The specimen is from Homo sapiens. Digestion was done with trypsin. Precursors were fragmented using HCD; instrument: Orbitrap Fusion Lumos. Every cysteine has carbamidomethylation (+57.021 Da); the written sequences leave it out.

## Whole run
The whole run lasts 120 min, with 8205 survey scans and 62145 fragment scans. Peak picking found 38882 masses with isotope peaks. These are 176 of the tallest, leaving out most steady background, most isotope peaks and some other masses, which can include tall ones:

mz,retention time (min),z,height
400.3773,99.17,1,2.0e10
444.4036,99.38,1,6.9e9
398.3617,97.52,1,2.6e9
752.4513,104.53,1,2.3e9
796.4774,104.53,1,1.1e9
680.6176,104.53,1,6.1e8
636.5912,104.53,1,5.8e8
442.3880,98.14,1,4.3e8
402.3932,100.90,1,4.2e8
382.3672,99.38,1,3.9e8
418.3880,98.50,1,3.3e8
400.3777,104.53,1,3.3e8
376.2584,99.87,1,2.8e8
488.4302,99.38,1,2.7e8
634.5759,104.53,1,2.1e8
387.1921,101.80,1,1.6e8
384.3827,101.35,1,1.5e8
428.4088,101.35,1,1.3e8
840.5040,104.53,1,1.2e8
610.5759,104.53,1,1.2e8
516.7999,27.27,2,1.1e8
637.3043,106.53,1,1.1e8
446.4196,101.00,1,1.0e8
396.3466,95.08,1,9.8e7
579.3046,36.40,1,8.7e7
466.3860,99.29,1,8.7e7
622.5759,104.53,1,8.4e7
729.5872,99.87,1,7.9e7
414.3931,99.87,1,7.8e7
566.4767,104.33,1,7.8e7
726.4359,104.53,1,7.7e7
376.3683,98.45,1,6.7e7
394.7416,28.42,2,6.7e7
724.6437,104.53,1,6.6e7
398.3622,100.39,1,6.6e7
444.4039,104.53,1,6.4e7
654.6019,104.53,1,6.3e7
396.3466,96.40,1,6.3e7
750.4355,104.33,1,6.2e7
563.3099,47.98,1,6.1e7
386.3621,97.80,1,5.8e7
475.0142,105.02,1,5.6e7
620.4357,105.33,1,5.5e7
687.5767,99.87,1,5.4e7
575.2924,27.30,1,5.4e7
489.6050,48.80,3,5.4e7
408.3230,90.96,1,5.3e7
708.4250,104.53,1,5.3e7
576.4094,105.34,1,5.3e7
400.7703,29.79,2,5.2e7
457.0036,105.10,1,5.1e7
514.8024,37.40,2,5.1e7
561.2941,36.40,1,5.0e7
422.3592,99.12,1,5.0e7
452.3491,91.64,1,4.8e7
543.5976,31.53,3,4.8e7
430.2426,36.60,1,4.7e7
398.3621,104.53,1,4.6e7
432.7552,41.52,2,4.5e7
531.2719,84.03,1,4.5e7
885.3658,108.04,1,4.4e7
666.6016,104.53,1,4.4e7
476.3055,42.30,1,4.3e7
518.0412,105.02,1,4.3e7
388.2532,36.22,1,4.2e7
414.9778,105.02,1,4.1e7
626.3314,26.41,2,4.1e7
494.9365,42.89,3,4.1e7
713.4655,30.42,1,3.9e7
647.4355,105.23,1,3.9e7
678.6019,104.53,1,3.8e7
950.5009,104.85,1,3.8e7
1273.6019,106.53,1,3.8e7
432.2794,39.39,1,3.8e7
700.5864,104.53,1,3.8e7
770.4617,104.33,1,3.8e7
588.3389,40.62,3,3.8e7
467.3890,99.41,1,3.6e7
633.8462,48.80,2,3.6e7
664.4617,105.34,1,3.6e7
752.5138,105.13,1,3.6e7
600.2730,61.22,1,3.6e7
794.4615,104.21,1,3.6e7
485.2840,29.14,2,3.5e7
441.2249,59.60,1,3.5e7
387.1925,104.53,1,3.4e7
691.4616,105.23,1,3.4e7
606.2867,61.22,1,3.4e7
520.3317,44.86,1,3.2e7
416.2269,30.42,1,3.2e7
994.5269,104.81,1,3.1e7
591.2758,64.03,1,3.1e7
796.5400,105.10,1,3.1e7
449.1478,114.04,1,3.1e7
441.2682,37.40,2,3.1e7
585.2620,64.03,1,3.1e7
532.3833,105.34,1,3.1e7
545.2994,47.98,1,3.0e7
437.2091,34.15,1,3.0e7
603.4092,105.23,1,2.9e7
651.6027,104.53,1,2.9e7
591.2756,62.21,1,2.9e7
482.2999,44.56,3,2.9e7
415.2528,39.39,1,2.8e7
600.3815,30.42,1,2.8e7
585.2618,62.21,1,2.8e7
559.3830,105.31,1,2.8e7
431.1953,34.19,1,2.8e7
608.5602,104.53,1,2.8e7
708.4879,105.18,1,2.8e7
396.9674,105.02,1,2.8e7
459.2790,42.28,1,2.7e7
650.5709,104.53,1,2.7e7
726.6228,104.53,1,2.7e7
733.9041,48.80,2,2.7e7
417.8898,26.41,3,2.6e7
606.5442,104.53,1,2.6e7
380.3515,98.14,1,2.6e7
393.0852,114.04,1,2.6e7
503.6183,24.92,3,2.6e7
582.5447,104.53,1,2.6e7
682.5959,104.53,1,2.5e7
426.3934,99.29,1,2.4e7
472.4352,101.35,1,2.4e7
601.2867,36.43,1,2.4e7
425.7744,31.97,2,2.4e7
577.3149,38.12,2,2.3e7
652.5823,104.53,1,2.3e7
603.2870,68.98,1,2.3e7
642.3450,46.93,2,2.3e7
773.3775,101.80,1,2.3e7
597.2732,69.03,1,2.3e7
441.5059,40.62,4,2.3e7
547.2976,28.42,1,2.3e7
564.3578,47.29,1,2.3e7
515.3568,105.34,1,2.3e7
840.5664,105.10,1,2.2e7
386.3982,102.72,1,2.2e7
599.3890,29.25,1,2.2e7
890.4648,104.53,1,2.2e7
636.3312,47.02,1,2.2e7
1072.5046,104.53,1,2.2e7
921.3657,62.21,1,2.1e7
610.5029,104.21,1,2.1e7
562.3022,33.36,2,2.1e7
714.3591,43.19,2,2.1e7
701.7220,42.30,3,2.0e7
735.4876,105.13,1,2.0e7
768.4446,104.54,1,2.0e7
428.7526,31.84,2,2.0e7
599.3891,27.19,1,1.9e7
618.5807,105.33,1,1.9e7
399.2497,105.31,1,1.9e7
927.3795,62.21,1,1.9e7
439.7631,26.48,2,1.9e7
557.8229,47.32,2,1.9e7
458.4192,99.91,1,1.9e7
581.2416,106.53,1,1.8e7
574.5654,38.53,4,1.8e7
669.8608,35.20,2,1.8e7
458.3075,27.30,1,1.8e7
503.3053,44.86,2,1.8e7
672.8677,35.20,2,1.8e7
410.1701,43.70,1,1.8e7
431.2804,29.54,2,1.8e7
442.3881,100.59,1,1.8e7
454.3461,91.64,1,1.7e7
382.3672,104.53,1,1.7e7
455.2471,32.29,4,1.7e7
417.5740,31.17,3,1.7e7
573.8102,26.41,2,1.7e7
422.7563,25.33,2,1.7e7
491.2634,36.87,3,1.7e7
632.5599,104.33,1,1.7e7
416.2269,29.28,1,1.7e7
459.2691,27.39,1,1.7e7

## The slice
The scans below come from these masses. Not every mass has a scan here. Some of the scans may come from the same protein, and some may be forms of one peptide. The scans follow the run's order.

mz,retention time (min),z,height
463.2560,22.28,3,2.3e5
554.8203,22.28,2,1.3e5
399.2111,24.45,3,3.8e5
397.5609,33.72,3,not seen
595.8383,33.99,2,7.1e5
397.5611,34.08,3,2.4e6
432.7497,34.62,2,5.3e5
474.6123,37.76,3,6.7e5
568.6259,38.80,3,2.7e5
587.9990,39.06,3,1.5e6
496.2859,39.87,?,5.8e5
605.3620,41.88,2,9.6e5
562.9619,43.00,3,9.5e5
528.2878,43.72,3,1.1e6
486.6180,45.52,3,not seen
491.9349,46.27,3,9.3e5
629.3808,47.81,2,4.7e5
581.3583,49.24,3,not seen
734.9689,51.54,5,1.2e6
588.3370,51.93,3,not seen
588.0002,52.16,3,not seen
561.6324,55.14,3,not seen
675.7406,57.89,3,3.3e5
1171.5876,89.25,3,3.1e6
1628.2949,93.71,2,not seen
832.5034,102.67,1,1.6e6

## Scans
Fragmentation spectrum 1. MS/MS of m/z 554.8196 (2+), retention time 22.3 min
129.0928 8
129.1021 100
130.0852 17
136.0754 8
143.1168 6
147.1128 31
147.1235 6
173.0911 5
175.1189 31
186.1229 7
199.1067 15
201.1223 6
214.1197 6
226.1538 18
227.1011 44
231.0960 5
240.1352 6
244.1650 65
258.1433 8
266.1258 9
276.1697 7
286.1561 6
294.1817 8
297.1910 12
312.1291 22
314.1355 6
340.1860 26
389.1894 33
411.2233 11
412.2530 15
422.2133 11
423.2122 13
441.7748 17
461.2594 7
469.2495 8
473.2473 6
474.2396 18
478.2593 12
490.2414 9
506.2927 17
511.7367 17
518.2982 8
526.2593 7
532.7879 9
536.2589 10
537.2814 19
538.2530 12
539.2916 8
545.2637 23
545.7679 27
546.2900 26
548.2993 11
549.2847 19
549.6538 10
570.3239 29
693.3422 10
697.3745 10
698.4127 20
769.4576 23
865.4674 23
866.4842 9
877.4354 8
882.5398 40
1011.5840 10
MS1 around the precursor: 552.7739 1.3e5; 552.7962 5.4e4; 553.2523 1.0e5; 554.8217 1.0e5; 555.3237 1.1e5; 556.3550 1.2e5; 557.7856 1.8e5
Labelled peaks: 129.1021 y1-H2O | 130.0852 y1-NH3 | 147.1128 y1 | 199.1067 a2 | 226.1538 y2-H2O | 227.1011 b2 | 240.1352 int APA | 244.1650 y2 | 297.1910 y3-H2O | 340.1860 b3 | 411.2233 b4 | 412.2530 y4 | 441.7748 y9++ | 473.2473 b10-NH3++ | 506.2927 y10++ | 570.3239 y6 | 697.3745 b7 | 698.4127 y7 | 769.4576 y8 | 865.4674 b9 | 882.5398 y9 | 1011.5840 y10
Top candidate: PELAKSAPAPK (high)

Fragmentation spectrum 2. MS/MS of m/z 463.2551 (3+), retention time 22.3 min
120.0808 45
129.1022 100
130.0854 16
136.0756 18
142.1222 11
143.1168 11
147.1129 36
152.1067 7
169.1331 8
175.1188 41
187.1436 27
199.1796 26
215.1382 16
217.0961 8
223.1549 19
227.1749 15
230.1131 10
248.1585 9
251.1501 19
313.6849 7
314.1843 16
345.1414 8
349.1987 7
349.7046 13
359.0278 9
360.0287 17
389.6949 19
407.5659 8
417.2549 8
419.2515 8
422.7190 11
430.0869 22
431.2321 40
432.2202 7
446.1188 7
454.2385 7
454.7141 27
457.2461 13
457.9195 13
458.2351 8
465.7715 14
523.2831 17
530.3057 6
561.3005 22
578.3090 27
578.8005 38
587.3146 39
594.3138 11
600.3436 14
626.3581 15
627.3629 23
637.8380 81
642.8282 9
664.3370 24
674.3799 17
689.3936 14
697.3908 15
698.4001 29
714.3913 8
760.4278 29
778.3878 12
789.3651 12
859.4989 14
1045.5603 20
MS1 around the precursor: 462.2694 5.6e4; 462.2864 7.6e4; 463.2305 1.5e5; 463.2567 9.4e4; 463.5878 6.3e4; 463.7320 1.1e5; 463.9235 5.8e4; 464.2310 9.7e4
Labelled peaks: 129.1022 y1-H2O | 130.0854 y1-NH3 | 147.1129 y1 | 187.1436 a2 | 215.1382 b2 | 248.1585 y2 | 314.1843 int KAN | 345.1414 int TQD | 457.2461 prec-H2O+++ | 465.7715 y9++ | 523.2831 y10++ | 561.3005 y5 | 578.3090 y11-H2O++ | 578.8005 y11-NH3++ | 587.3146 y11++ | 637.8380 y12++ | 689.3936 y6 | 760.4278 y7 | 859.4989 y8 | 1045.5603 y10
Top candidate: LTQDAVAKANQTK (high)

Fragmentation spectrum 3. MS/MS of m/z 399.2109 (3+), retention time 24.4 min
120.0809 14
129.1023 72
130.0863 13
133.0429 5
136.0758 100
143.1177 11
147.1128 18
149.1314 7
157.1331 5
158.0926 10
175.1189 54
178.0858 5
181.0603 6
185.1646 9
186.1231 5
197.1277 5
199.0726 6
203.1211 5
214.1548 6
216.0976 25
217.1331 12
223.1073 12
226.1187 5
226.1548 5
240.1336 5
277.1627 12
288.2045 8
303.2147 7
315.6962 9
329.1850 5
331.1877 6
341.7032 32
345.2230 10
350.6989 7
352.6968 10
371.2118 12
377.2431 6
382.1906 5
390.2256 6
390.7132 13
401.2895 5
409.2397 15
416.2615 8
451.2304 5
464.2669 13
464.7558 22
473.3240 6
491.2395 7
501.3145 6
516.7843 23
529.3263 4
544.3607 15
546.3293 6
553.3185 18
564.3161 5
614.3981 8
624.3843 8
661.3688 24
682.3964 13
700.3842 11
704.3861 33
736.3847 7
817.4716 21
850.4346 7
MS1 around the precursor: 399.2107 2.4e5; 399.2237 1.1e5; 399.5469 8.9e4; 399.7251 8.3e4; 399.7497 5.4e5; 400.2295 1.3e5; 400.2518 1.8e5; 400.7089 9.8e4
Labelled peaks: 133.0429 immonium C(cam) | 136.0758 immonium Y | 158.0926 y1-NH3 | 175.1189 y1 | 223.1073 a2 | 345.2230 y3 | 352.6968 y6++ | 409.2397 y7++ | 464.7558 y8-NH3++ | 473.3240 y4 | 516.7843 y9++ | 544.3607 y5 | 704.3861 y6 | 817.4716 y7
Top candidate: YSQICAKAVR (high)

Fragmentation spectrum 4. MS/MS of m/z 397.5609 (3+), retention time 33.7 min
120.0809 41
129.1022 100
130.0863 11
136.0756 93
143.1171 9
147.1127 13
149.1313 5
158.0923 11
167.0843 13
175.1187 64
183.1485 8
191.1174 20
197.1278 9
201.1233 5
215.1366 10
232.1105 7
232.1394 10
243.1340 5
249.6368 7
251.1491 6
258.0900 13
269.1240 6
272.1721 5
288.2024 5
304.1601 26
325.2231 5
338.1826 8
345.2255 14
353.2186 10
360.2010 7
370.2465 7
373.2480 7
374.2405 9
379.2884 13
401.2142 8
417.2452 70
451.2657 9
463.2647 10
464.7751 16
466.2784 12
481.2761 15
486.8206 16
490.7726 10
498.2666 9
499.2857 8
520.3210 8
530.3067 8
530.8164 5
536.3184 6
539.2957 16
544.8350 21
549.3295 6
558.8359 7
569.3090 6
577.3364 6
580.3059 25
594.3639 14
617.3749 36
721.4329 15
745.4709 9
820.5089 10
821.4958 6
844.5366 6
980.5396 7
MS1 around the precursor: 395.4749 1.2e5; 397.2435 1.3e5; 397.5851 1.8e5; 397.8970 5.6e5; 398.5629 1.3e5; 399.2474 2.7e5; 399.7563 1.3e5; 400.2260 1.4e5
Labelled peaks: 136.0756 immonium Y | 158.0923 y1-NH3 | 175.1187 y1 | 183.1485 a2 | 338.1826 y2 | 370.2465 int VAAK | 451.2657 y3 | 490.7726 y8++ | 539.2957 y9++ | 721.4329 y6 | 820.5089 y7 | 980.5396 y8
Top candidate: LPCVAAKIYR (high)
Probable second peptide in the scan: AFKVKPFVVR (3+, m/z 397.59): 520.3210 y4 | 617.3749 y5 | 745.4709 y6 | 844.5366 y7

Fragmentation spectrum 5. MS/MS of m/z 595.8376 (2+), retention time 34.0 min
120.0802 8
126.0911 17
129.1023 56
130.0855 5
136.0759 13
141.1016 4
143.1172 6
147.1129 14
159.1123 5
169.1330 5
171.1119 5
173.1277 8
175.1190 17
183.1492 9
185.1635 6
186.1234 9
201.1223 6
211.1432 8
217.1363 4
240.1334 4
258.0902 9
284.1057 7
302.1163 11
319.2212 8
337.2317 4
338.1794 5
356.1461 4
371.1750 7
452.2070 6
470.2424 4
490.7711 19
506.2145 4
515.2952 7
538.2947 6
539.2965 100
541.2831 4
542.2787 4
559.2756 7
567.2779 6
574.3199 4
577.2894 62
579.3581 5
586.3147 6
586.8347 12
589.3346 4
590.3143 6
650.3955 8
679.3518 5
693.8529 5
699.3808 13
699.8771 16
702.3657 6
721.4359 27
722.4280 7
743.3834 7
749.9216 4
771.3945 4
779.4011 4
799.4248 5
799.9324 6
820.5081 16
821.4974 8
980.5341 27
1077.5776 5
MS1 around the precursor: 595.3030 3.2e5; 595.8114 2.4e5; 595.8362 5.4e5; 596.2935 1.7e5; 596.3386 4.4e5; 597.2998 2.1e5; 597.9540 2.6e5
The same neutral mass as scan 4, at another charge and at about the same time. The peaks in common include scan 4's y1, y2, y6, y7, y8, y8++ and y9++.
Labelled peaks: 136.0759 immonium Y | 143.1172 int VA-CO | 171.1119 int VA | 175.1190 y1 | 183.1492 a2 | 211.1432 b2 | 258.0902 int PC | 338.1794 y2 | 371.1750 b3 | 470.2424 b4 | 490.7711 y8++ | 539.2965 y9++ | 541.2831 b5 | 579.3581 y4 | 586.8347 prec-H2O++ | 650.3955 y5 | 721.4359 y6 | 820.5081 y7 | 980.5341 y8 | 1077.5776 y9
Top candidate: LPCVAAKIYR (high)

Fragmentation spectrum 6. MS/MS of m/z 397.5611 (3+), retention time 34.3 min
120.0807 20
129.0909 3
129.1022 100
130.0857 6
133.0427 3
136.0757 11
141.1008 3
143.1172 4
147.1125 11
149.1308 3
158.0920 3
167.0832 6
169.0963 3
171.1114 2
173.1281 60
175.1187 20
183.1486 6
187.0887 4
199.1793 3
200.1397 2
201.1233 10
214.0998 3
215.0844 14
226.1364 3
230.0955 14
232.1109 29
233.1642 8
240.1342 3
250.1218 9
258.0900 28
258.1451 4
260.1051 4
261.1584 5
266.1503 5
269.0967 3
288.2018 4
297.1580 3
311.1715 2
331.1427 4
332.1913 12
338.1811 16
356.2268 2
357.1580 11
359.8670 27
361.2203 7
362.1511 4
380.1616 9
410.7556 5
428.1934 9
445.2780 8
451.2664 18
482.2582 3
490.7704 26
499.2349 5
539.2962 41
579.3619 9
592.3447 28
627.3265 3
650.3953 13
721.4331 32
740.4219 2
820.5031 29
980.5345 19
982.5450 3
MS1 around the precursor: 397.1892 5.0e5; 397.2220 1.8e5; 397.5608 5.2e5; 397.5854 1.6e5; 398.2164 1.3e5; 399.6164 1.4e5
The same precursor as scan 4. The peaks in common include that scan's y1, y2, y3, y6, y7, y8, y8++ and y9++.
Labelled peaks: 133.0427 immonium C(cam) | 136.0757 immonium Y | 158.0920 y1-NH3 | 175.1187 y1 | 183.1486 a2 | 226.1364 y3++ | 331.1427 int CVA | 338.1811 y2 | 357.1580 int PCV | 359.8670 y9+++ | 361.2203 y6++ | 410.7556 y7++ | 428.1934 int PCVA | 451.2664 y3 | 482.2582 y8-NH3++ | 490.7704 y8++ | 499.2349 int PCVAA | 539.2962 y9++ | 579.3619 y4 | 627.3265 int PCVAAK | 650.3953 y5 | 721.4331 y6 | 820.5031 y7 | 980.5345 y8
Top candidate: LPCVAAKIYR (high)

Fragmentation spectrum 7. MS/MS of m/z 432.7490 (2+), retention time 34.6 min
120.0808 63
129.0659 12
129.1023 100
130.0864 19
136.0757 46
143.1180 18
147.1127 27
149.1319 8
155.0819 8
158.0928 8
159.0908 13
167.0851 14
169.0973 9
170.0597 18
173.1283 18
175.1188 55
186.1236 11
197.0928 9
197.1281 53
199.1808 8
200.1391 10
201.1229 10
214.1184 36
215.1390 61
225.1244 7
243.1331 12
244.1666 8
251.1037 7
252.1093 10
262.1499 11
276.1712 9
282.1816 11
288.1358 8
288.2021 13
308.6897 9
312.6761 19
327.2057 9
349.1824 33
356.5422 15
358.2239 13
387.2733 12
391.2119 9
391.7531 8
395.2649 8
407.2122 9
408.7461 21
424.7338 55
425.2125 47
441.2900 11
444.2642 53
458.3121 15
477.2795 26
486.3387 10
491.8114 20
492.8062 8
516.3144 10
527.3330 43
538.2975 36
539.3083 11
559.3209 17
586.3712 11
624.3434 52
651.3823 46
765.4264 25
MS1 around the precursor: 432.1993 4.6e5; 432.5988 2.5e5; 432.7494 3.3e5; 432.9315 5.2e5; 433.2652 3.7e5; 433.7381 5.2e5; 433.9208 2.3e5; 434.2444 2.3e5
Labelled peaks: 136.0757 immonium Y | 158.0928 y1-NH3 | 175.1188 y1 | 186.1236 a2 | 197.0928 b2-NH3 | 214.1184 b2 | 262.1499 y2 | 327.2057 b3 | 425.2125 y3 | 538.2975 y4 | 651.3823 y5 | 765.4264 y6
Top candidate: VNLLYSR (high)

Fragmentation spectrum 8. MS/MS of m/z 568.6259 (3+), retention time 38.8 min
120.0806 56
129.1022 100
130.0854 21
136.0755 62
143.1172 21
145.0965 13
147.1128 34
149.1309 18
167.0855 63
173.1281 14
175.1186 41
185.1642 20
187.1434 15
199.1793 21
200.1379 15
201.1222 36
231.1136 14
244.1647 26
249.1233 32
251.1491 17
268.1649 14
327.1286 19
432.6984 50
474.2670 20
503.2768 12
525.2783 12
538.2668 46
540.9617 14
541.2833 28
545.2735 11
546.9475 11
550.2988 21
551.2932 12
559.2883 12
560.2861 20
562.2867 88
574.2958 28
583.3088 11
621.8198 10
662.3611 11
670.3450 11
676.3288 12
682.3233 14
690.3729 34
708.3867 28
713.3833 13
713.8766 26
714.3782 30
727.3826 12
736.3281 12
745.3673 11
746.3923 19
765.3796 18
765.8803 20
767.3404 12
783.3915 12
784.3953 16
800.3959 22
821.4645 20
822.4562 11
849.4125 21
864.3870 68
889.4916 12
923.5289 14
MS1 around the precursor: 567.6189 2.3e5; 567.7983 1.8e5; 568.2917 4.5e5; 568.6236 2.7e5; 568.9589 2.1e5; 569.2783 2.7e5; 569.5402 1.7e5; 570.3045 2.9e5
Labelled peaks: 120.0806 immonium F | 129.1022 y1-H2O | 130.0854 y1-NH3 | 147.1128 y1 | 249.1233 a2 | 327.1286 int PND | 432.6984 y7++ | 474.2670 y4-CH4SO | 525.2783 y13+++ | 538.2668 y4 | 562.2867 prec-H2O+++ | 574.2958 b10-H2O++ | 583.3088 b10++ | 621.8198 y10++ | 708.3867 b6-H2O | 713.8766 y12++ | 714.3782 y12++ isotope | 767.3404 y6 | 800.3959 y7-CH4SO | 821.4645 b7-H2O | 822.4562 b7-NH3 | 864.3870 y7
Top candidate: EFALKHLPNDPM[Oxidation]FK at M+1 (fairly high)

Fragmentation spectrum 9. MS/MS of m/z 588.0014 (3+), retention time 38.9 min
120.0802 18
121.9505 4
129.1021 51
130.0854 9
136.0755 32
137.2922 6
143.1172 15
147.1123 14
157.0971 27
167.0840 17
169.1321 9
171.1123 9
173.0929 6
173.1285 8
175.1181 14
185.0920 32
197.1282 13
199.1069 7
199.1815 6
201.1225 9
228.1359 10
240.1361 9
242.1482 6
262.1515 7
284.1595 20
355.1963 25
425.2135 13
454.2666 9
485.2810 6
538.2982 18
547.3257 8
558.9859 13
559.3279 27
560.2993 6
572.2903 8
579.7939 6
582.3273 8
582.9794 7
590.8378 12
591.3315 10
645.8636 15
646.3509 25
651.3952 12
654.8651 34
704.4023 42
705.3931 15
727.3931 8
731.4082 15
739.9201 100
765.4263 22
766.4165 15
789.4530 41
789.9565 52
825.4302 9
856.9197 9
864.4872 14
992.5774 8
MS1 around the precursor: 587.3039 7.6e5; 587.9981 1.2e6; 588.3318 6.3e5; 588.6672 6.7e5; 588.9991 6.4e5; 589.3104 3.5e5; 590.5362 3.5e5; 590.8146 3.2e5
Compared with scan 7, this peptide measures about 897.50 Da heavier. Shared peaks include scan 7's y1, y2, y3, y4 and y6.
Labelled peaks: 136.0755 immonium Y | 143.1172 int VA-CO | 157.0971 a2 | 167.0840 b2-H2O | 169.1321 int PV-CO | 171.1123 int VA | 175.1181 y1 | 185.0920 b2 | 197.1282 int PV | 228.1359 int VQ | 262.1515 y2 | 284.1595 b3 | 355.1963 b4 | 425.2135 y3 | 454.2666 b5 | 538.2982 y4 | 547.3257 y9++ | 558.9859 y15+++ | 582.3273 b6 | 590.8378 y10++ | 645.8636 y11-H2O++ | 646.3509 y11-NH3++ | 654.8651 y11++ | 704.4023 y12++ | 731.4082 y13-NH3++ | 739.9201 y13++ | 765.4263 y6 | 789.4530 y14++ | 789.9565 y14++ isotope | 864.4872 y7 | 992.5774 y8
Top candidate: SPVAVQSTKVNLLYSR (high)

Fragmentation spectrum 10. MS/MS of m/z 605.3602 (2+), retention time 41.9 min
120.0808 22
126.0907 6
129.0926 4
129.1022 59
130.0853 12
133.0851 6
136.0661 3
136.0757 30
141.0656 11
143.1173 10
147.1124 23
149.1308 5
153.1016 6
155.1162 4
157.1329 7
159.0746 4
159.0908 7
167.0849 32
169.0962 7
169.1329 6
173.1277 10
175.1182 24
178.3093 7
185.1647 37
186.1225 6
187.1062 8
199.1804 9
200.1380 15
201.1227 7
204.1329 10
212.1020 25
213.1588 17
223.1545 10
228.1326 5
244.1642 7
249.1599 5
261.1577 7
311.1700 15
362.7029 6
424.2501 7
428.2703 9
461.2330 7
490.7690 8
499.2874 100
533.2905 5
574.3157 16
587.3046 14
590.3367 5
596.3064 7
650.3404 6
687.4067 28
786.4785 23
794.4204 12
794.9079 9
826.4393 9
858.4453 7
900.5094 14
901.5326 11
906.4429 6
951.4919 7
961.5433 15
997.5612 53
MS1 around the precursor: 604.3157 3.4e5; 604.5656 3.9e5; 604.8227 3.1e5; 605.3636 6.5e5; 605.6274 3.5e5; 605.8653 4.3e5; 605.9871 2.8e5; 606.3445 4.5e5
Labelled peaks: 129.1022 y1-H2O | 130.0853 y1-NH3 | 147.1124 y1 | 185.1647 a2 | 186.1225 y2-H2O | 187.1062 y2-NH3 | 204.1329 y2 | 212.1020 int PN | 213.1588 b2 | 311.1700 int VPN | 424.2501 b4 | 461.2330 y4 | 490.7690 y9-NH3++ | 499.2874 y9++ | 574.3157 y5 | 687.4067 y6 | 900.5094 y8 | 997.5612 y9
Top candidate: IVPNVLLEQGK (high)

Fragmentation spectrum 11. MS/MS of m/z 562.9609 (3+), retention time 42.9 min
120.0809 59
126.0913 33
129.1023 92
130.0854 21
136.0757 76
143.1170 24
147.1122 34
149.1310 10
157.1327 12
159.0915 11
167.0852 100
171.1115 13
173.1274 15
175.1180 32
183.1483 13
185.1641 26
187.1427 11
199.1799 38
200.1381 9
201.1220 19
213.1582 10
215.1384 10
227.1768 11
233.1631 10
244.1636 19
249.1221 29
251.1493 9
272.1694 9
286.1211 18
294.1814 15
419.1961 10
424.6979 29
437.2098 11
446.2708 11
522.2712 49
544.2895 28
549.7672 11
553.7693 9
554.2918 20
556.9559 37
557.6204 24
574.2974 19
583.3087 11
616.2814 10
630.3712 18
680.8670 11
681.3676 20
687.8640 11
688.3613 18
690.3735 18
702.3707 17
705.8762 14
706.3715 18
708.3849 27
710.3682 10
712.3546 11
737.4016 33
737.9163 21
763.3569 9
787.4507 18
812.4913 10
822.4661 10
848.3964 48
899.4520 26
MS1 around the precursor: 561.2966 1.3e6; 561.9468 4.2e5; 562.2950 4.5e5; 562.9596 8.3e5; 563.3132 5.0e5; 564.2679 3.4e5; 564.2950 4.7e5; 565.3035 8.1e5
Labelled peaks: 120.0809 immonium F | 129.1023 y1-H2O | 130.0854 y1-NH3 | 147.1122 y1 | 249.1221 a2 | 294.1814 y2 | 424.6979 y7++ | 522.2712 y4 | 549.7672 y9++ | 556.9559 prec-H2O+++ | 574.2974 b10-H2O++ | 583.3087 b10++ | 705.8762 y12++ | 706.3715 y12++ isotope | 708.3849 b6-H2O | 822.4661 b7-NH3 | 848.3964 y7
Top candidate: EFALKHLPNDPMFK (fairly high)

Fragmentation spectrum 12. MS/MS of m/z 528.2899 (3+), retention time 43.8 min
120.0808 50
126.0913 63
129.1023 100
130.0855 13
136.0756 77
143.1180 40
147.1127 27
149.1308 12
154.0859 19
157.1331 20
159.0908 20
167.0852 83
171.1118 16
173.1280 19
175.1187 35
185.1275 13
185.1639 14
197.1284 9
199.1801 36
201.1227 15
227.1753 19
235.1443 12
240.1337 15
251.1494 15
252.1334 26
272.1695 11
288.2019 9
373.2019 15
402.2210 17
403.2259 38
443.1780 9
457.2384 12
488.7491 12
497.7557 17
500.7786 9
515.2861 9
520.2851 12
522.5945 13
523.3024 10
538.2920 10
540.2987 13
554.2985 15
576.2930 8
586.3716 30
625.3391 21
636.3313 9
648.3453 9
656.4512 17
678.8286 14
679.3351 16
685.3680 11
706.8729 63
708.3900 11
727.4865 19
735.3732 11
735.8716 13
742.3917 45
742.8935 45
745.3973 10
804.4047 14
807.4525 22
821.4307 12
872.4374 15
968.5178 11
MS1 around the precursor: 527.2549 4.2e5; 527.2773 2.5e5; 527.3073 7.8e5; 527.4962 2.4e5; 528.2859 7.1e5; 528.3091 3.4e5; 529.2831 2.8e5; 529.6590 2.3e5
Labelled peaks: 136.0756 immonium Y | 143.1180 a2 | 159.0908 immonium W | 171.1118 b2 | 175.1187 y1 | 288.2019 y2 | 520.2851 y4-H2O | 523.3024 y9-H2O++ | 538.2920 y4 | 625.3391 y10++ | 706.8729 y11++ | 708.3900 y6 | 742.3917 y12++ | 742.8935 y12++ isotope | 804.4047 b6
Top candidate: VAYWRQAGLSYIR (fairly high)

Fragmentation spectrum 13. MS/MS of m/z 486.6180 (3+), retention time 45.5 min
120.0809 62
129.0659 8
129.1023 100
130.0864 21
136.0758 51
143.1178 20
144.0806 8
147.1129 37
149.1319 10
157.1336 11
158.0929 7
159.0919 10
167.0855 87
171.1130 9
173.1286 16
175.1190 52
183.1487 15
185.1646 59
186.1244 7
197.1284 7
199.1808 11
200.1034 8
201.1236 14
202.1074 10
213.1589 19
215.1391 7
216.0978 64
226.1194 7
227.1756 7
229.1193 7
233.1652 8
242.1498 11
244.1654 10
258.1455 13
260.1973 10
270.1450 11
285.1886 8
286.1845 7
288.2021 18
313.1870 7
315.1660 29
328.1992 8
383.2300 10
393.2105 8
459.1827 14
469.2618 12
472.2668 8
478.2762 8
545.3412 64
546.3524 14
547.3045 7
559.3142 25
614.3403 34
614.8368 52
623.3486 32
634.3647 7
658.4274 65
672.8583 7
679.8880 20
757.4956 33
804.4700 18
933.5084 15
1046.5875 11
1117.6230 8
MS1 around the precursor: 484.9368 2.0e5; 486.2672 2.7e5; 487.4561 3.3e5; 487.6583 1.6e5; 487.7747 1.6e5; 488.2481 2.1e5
Labelled peaks: 129.1023 y1-H2O | 130.0864 y1-NH3 | 147.1129 y1 | 185.1646 a2 | 213.1589 b2 | 258.1455 y2-H2O | 313.1870 int LQA | 559.3142 y10++ | 614.3403 y11-H2O++ | 614.8368 y11-NH3++ | 623.3486 y11++ | 634.3647 y5 | 679.8880 y12++ | 804.4700 y7 | 933.5084 y8 | 1046.5875 y9 | 1117.6230 y10
Top candidate: VLQALEGLKMVEK (high)

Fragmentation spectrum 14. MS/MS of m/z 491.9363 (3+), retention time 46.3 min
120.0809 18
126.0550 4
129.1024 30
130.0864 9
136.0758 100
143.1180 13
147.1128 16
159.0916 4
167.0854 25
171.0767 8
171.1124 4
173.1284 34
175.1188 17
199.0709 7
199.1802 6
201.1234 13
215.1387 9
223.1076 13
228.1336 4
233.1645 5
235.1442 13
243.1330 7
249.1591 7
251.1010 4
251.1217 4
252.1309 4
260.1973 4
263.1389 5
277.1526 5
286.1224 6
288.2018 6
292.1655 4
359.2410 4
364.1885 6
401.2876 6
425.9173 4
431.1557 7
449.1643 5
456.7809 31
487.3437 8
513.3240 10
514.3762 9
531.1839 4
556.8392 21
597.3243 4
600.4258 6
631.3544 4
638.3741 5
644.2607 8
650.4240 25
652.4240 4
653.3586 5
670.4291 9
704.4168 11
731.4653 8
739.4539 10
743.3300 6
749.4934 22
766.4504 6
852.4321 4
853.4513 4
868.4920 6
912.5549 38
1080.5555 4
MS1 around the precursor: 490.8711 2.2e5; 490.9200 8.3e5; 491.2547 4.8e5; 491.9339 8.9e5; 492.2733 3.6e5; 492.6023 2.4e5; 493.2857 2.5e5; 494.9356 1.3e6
Labelled peaks: 136.0758 immonium Y | 175.1188 y1 | 288.2018 y2 | 359.2410 y3 | 487.3437 y4 | 531.1839 b4 | 600.4258 y5 | 644.2607 b5 | 731.4653 y6 | 743.3300 b6
Top candidate: HDDYLVMLKAIR (fairly high)

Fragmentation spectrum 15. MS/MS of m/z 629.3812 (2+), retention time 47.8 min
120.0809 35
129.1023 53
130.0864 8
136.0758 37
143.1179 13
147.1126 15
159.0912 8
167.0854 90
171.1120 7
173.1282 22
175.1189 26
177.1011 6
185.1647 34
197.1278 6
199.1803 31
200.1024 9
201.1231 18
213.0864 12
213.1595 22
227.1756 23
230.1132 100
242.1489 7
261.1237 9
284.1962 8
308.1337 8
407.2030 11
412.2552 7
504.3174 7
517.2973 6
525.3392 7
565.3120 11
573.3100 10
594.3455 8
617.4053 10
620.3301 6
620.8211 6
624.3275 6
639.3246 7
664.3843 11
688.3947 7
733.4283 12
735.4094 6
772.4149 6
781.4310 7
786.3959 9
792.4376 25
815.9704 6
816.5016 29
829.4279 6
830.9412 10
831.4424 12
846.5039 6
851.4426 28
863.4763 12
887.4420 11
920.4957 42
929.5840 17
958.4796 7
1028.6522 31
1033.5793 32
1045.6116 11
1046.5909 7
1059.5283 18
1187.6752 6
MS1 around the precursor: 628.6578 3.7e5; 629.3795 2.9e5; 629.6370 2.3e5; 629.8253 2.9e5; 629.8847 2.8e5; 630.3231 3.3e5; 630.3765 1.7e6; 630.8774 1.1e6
Labelled peaks: 136.0758 immonium Y | 185.1647 a2 | 213.0864 y2-NH3 | 213.1595 b2 | 230.1132 y2 | 284.1962 b3 | 412.2552 b4 | 504.3174 int YKIV | 525.3392 b5 | 688.3947 b6 | 733.4283 y6 | 816.5016 b7 | 846.5039 y7 | 929.5840 b8 | 1028.6522 b9 | 1045.6116 y9
Top candidate: LVAQLYKIVPN (high)

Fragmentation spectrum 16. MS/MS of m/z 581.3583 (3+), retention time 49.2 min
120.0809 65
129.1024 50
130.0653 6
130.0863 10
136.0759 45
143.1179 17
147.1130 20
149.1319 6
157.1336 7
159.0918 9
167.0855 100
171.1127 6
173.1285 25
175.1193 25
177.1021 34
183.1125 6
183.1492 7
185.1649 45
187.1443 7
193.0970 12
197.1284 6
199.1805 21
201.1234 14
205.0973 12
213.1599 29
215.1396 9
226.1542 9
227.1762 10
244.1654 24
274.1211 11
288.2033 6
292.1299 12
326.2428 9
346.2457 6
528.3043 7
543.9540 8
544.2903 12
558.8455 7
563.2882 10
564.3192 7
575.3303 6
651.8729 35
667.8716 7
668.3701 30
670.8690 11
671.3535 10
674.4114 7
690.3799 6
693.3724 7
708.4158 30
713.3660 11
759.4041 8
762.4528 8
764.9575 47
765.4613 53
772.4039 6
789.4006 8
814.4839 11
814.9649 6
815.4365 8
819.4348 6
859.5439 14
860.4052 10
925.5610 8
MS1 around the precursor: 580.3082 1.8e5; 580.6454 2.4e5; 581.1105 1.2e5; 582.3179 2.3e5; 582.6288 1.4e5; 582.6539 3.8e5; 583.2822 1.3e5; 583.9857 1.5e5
Labelled peaks: 175.1193 y1 | 185.1649 a2 | 213.1599 b2 | 288.2033 y2 | 326.2428 b3 | 558.8455 y11++ | 651.8729 y13++ | 708.4158 y14++ | 764.9575 y15++ | 765.4613 y15++ isotope | 814.4839 y16++ | 859.5439 y8
Top candidate: LVLLGESAVGKSSLVLR at M+1 (high)

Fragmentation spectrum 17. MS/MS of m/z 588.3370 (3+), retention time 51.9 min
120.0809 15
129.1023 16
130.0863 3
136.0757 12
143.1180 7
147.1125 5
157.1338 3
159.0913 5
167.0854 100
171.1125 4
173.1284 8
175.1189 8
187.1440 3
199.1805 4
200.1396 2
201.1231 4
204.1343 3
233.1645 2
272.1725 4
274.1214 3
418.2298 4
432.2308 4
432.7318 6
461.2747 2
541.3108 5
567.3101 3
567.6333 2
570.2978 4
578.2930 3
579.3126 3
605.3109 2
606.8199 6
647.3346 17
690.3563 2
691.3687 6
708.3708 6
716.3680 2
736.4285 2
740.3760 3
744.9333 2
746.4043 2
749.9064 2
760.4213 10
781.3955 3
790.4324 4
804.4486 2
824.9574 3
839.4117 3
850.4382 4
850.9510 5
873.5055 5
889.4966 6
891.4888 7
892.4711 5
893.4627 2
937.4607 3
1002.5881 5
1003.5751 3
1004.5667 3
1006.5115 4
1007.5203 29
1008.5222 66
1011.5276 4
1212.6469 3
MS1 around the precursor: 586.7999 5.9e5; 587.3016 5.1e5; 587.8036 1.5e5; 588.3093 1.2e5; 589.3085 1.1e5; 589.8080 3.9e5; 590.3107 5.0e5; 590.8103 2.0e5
Labelled peaks: 120.0809 immonium F | 129.1023 y1-H2O | 130.0863 y1-NH3 | 147.1125 y1 | 204.1343 y2 | 274.1214 b2 | 461.2747 y5 | 647.3346 y7 | 736.4285 y14-NH3++ | 744.9333 y14++ | 760.4213 y8 | 790.4324 b6 | 824.9574 y15++ | 873.5055 y9 | 889.4966 b7 | 1002.5881 b8
Top candidate: ICQFKLVLLGESAVGK at M+1 (high)

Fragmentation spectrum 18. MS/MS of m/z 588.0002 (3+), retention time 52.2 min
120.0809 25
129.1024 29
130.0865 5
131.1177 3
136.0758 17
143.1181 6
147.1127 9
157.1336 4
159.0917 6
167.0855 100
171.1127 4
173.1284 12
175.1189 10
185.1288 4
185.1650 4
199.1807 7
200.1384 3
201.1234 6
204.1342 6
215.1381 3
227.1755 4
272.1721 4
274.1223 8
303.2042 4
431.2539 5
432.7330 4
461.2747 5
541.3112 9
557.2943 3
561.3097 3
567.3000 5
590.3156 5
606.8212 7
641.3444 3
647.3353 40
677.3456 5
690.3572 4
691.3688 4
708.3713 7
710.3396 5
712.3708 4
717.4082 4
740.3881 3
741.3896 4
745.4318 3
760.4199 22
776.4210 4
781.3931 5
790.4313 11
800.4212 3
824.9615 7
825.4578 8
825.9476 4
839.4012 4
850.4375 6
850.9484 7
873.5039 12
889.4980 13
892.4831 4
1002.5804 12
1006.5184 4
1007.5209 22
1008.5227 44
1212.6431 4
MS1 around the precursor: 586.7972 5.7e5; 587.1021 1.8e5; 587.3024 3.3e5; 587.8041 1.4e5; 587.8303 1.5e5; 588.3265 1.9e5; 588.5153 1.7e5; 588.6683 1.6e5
Labelled peaks: 120.0809 immonium F | 129.1024 y1-H2O | 130.0865 y1-NH3 | 147.1127 y1 | 204.1342 y2 | 274.1223 b2 | 303.2042 y3 | 461.2747 y5 | 590.3156 y6 | 647.3353 y7 | 677.3456 b5 | 760.4199 y8 | 790.4313 b6 | 824.9615 y15++ | 825.4578 y15++ isotope | 873.5039 y9 | 889.4980 b7 | 1002.5804 b8
Top candidate: ICQFKLVLLGESAVGK (high)

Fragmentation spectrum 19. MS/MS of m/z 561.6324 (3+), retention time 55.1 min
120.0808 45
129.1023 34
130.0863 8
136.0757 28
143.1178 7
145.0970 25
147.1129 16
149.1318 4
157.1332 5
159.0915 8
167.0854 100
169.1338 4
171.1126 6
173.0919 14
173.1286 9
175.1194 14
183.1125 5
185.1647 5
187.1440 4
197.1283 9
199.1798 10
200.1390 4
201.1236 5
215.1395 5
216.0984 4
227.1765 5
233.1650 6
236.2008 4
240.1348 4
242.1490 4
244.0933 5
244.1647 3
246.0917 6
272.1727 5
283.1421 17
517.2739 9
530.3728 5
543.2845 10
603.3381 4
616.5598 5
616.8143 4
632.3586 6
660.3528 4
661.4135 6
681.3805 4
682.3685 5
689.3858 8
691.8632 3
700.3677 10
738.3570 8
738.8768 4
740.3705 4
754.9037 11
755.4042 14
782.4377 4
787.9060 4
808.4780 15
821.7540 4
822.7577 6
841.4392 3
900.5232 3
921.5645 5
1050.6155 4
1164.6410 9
Labelled peaks: 120.0808 immonium F | 129.1023 y1-H2O | 130.0863 y1-NH3 | 145.0970 a2 | 147.1129 y1 | 173.0919 b2 | 530.3728 y5 | 632.3586 y11++ | 661.4135 y6 | 689.3858 y12++ | 754.9037 y13++ | 755.4042 y13++ isotope | 808.4780 y7 | 921.5645 y8 | 1050.6155 y9 | 1164.6410 y10
Top candidate: TAMNVNEIFMAIAKK at M+2 (high)

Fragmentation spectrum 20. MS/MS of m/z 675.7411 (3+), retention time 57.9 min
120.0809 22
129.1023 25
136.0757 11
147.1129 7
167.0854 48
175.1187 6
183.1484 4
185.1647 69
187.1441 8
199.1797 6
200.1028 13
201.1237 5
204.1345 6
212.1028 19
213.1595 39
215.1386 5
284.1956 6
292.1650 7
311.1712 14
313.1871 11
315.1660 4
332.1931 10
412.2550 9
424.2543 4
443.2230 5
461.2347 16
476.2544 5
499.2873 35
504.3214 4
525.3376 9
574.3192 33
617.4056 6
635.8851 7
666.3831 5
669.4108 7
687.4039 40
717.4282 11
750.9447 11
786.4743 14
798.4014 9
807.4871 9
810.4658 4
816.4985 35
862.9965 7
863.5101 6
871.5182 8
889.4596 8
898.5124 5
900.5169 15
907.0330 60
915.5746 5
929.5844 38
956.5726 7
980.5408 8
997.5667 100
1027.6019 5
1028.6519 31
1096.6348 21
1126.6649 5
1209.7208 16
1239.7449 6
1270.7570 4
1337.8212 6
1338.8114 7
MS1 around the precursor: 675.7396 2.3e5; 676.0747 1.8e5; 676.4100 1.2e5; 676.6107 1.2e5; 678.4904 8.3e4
Compared with scan 15, this peptide measures about 767.45 Da heavier. The peaks in common include scan 15's b2, b3, b4, b5, b7, b8 and b9. Moved by the same mass: that scan's y2 to 997.5667 (y9 here).
Labelled peaks: 129.1023 y1-H2O | 136.0757 immonium Y | 147.1129 y1 | 185.1647 a2 | 200.1028 int AQ | 204.1345 y2 | 212.1028 int PN | 213.1595 b2 | 284.1956 b3 | 292.1650 int YK | 311.1712 int VPN | 313.1871 int AQL | 315.1660 y3-NH3 | 332.1931 y3 | 412.2550 b4 | 424.2543 int IVPN | 443.2230 y4-H2O | 461.2347 y4 | 476.2544 int AQLY | 499.2873 y9++ | 504.3214 int YKIV | 525.3376 b5 | 574.3192 y5 | 666.3831 int PNVLLE | 669.4108 y12++ | 687.4039 y6 | 750.9447 y13++ | 786.4743 y7 | 807.4871 y14++ | 816.4985 b7 | 862.9965 y15-NH3++ | 871.5182 y15++ | 898.5124 y16-NH3++ | 900.5169 y8 | 907.0330 y16++ | 929.5844 b8 | 956.5726 y17++ | 980.5408 y9-NH3 | 997.5667 y9 | 1028.6519 b9 | 1096.6348 y10 | 1209.7208 y11 | 1239.7449 b11 | 1337.8212 y12 | 1338.8114 b12
Top candidate: LVAQLYKIVPNVLLEQGK (high)

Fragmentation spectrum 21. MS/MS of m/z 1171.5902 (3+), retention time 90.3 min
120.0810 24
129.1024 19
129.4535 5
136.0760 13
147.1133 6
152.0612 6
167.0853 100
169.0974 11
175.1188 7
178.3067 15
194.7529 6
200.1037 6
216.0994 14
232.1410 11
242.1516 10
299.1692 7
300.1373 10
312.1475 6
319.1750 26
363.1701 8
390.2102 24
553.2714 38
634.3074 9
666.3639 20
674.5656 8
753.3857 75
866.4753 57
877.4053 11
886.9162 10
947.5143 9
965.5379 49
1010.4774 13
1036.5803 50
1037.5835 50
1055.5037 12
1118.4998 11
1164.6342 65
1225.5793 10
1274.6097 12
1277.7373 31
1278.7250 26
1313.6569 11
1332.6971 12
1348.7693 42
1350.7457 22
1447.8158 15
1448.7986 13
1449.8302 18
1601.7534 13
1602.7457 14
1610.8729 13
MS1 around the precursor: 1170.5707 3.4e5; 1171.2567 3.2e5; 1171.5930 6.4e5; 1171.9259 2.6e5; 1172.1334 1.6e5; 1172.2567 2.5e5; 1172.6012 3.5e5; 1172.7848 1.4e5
Labelled peaks: 120.0810 immonium F | 136.0760 immonium Y | 169.0974 int PA | 175.1188 y1 | 200.1037 int QA | 216.0994 int NT | 232.1410 y2 | 242.1516 int QI | 299.1692 int QAV | 319.1750 y3 | 363.1701 int FNT | 390.2102 y4 | 553.2714 y5 | 666.3639 y6 | 753.3857 y7 | 866.4753 y8 | 947.5143 y9-H2O | 965.5379 y9 | 1036.5803 y10 | 1037.5835 y10 isotope | 1118.4998 b19++ | 1164.6342 y11 | 1225.5793 b10 | 1274.6097 b22++ | 1277.7373 y12 | 1348.7693 y13 | 1447.8158 y14 | 1610.8729 y15
Top candidate: EKMTQIM[Oxidation]FEAFNTPAM[Oxidation]YVAIQAVLSLYASGR (low) or EKM[Oxidation]TQIM[Oxidation]FEAFNTPAMYVAIQAVLSLYASGR (very low) or EKM[Oxidation]TQIMFEAFNTPAM[Oxidation]YVAIQAVLSLYASGR (very low)
These differ only in where the modification sits.

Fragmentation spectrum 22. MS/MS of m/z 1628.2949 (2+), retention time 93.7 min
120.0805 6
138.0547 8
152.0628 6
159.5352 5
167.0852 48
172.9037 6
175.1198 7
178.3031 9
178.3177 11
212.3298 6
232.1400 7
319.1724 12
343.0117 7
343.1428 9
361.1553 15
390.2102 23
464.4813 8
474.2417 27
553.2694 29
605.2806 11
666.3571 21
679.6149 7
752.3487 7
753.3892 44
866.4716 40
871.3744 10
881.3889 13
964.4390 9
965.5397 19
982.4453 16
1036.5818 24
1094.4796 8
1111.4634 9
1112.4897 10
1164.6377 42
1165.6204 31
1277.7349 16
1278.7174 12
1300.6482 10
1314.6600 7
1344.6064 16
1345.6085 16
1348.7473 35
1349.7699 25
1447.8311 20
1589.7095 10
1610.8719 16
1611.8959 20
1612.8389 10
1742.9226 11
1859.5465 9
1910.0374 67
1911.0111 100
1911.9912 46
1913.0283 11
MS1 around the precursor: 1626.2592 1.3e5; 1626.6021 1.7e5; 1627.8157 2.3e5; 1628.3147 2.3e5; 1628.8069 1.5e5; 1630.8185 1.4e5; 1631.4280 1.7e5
Labelled peaks: 120.0805 immonium F | 175.1198 y1 | 232.1400 y2 | 319.1724 y3 | 343.1428 b3-H2O | 361.1553 b3 | 390.2102 y4 | 474.2417 b4 | 553.2694 y5 | 605.2806 b5 | 666.3571 y6 | 752.3487 b6 | 753.3892 y7 | 866.4716 y8 | 881.3889 b7 | 965.5397 y9 | 1036.5818 y10 | 1164.6377 y11 | 1277.7349 y12 | 1348.7473 y13 | 1447.8311 y14 | 1610.8719 y15
Top candidate: MTQIMFEAFNTP[Oxidation]AM[Oxidation]YVAIQAVLSLYASGR (low) or MTQIM[Oxidation]FEAFNTPAM[Oxidation]YVAIQAVLSLYASGR (low)
These differ only in where the modification sits.

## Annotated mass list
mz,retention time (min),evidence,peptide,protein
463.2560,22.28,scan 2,LTQDAVAKANQTK,RTRAF
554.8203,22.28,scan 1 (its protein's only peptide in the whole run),PELAKSAPAPK,H2BC13 (rests on one peptide)
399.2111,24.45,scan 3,YSQICAKAVR,ATP5F1E
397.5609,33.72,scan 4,LPCVAAKIYR,CS
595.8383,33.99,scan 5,LPCVAAKIYR,CS
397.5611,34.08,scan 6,LPCVAAKIYR,CS
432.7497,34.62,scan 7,VNLLYSR,ECH1
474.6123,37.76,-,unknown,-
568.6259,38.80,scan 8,EFALKHLPNDPM[Oxidation]FK at M+1,CS
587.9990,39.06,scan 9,SPVAVQSTKVNLLYSR,ECH1
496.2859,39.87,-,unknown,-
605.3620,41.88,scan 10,IVPNVLLEQGK,CS
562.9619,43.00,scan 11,EFALKHLPNDPMFK,CS
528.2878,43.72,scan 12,VAYWRQAGLSYIR,ATP5F1E (or a close relative)
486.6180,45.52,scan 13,VLQALEGLKMVEK,RPS19
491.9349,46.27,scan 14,HDDYLVMLKAIR,RTRAF
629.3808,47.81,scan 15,LVAQLYKIVPN,CS
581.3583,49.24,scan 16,LVLLGESAVGKSSLVLR at M+1,RAB5C (or a close relative)
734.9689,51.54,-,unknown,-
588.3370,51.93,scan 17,ICQFKLVLLGESAVGK at M+1,RAB5C (or a close relative)
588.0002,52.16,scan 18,ICQFKLVLLGESAVGK,RAB5C (or a close relative)
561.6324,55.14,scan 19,TAMNVNEIFMAIAKK at M+2,RAB5C
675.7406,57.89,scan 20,LVAQLYKIVPNVLLEQGK,CS
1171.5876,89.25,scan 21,EKMTQIM[Oxidation]FEAFNTPAM[Oxidation]YVAIQAVLSLYASGR (site uncertain),ACTBL2
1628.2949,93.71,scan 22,MTQIMFEAFNTP[Oxidation]AM[Oxidation]YVAIQAVLSLYASGR (site uncertain),ACTBL2
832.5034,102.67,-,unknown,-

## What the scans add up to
- Scans 2 and 14: 2 peptides of RNA transcription, translation and transport factor protein (RTRAF, Q9Y224). These scans cover residues 146-157 and 164-176 of its 244 residues.
- Scans 3 and 12: 2 peptides of ATP synthase F(1) complex subunit epsilon, mitochondrial (ATP5F1E, P56381). These scans cover residues 2-24 of its 51 residues. 1 of the peptides could also come from a close relative.
- Scans 4, 5, 6, 8, 10, 11, 15 and 20: 5 peptides of Citrate synthase, mitochondrial (CS, O75390). These scans cover residues 209-218 and 362-393 of its 466 residues.
- Scans 7 and 9: 2 peptides of Delta(3,5)-Delta(2,4)-dienoyl-CoA isomerase, mitochondrial (ECH1, Q13011). These scans cover residues 268-283 of its 328 residues.
- Scans 16, 17, 18 and 19: 3 peptides of Ras-related protein Rab-5C (RAB5C, P51148). These scans cover residues 19-40 and 167-181 of its 216 residues. 2 of the peptides could also come from a close relative.
- Scans 21 and 22: 2 peptides of Beta-actin-like protein 2 (ACTBL2, Q562R1). These scans cover residues 118-148 of its 376 residues.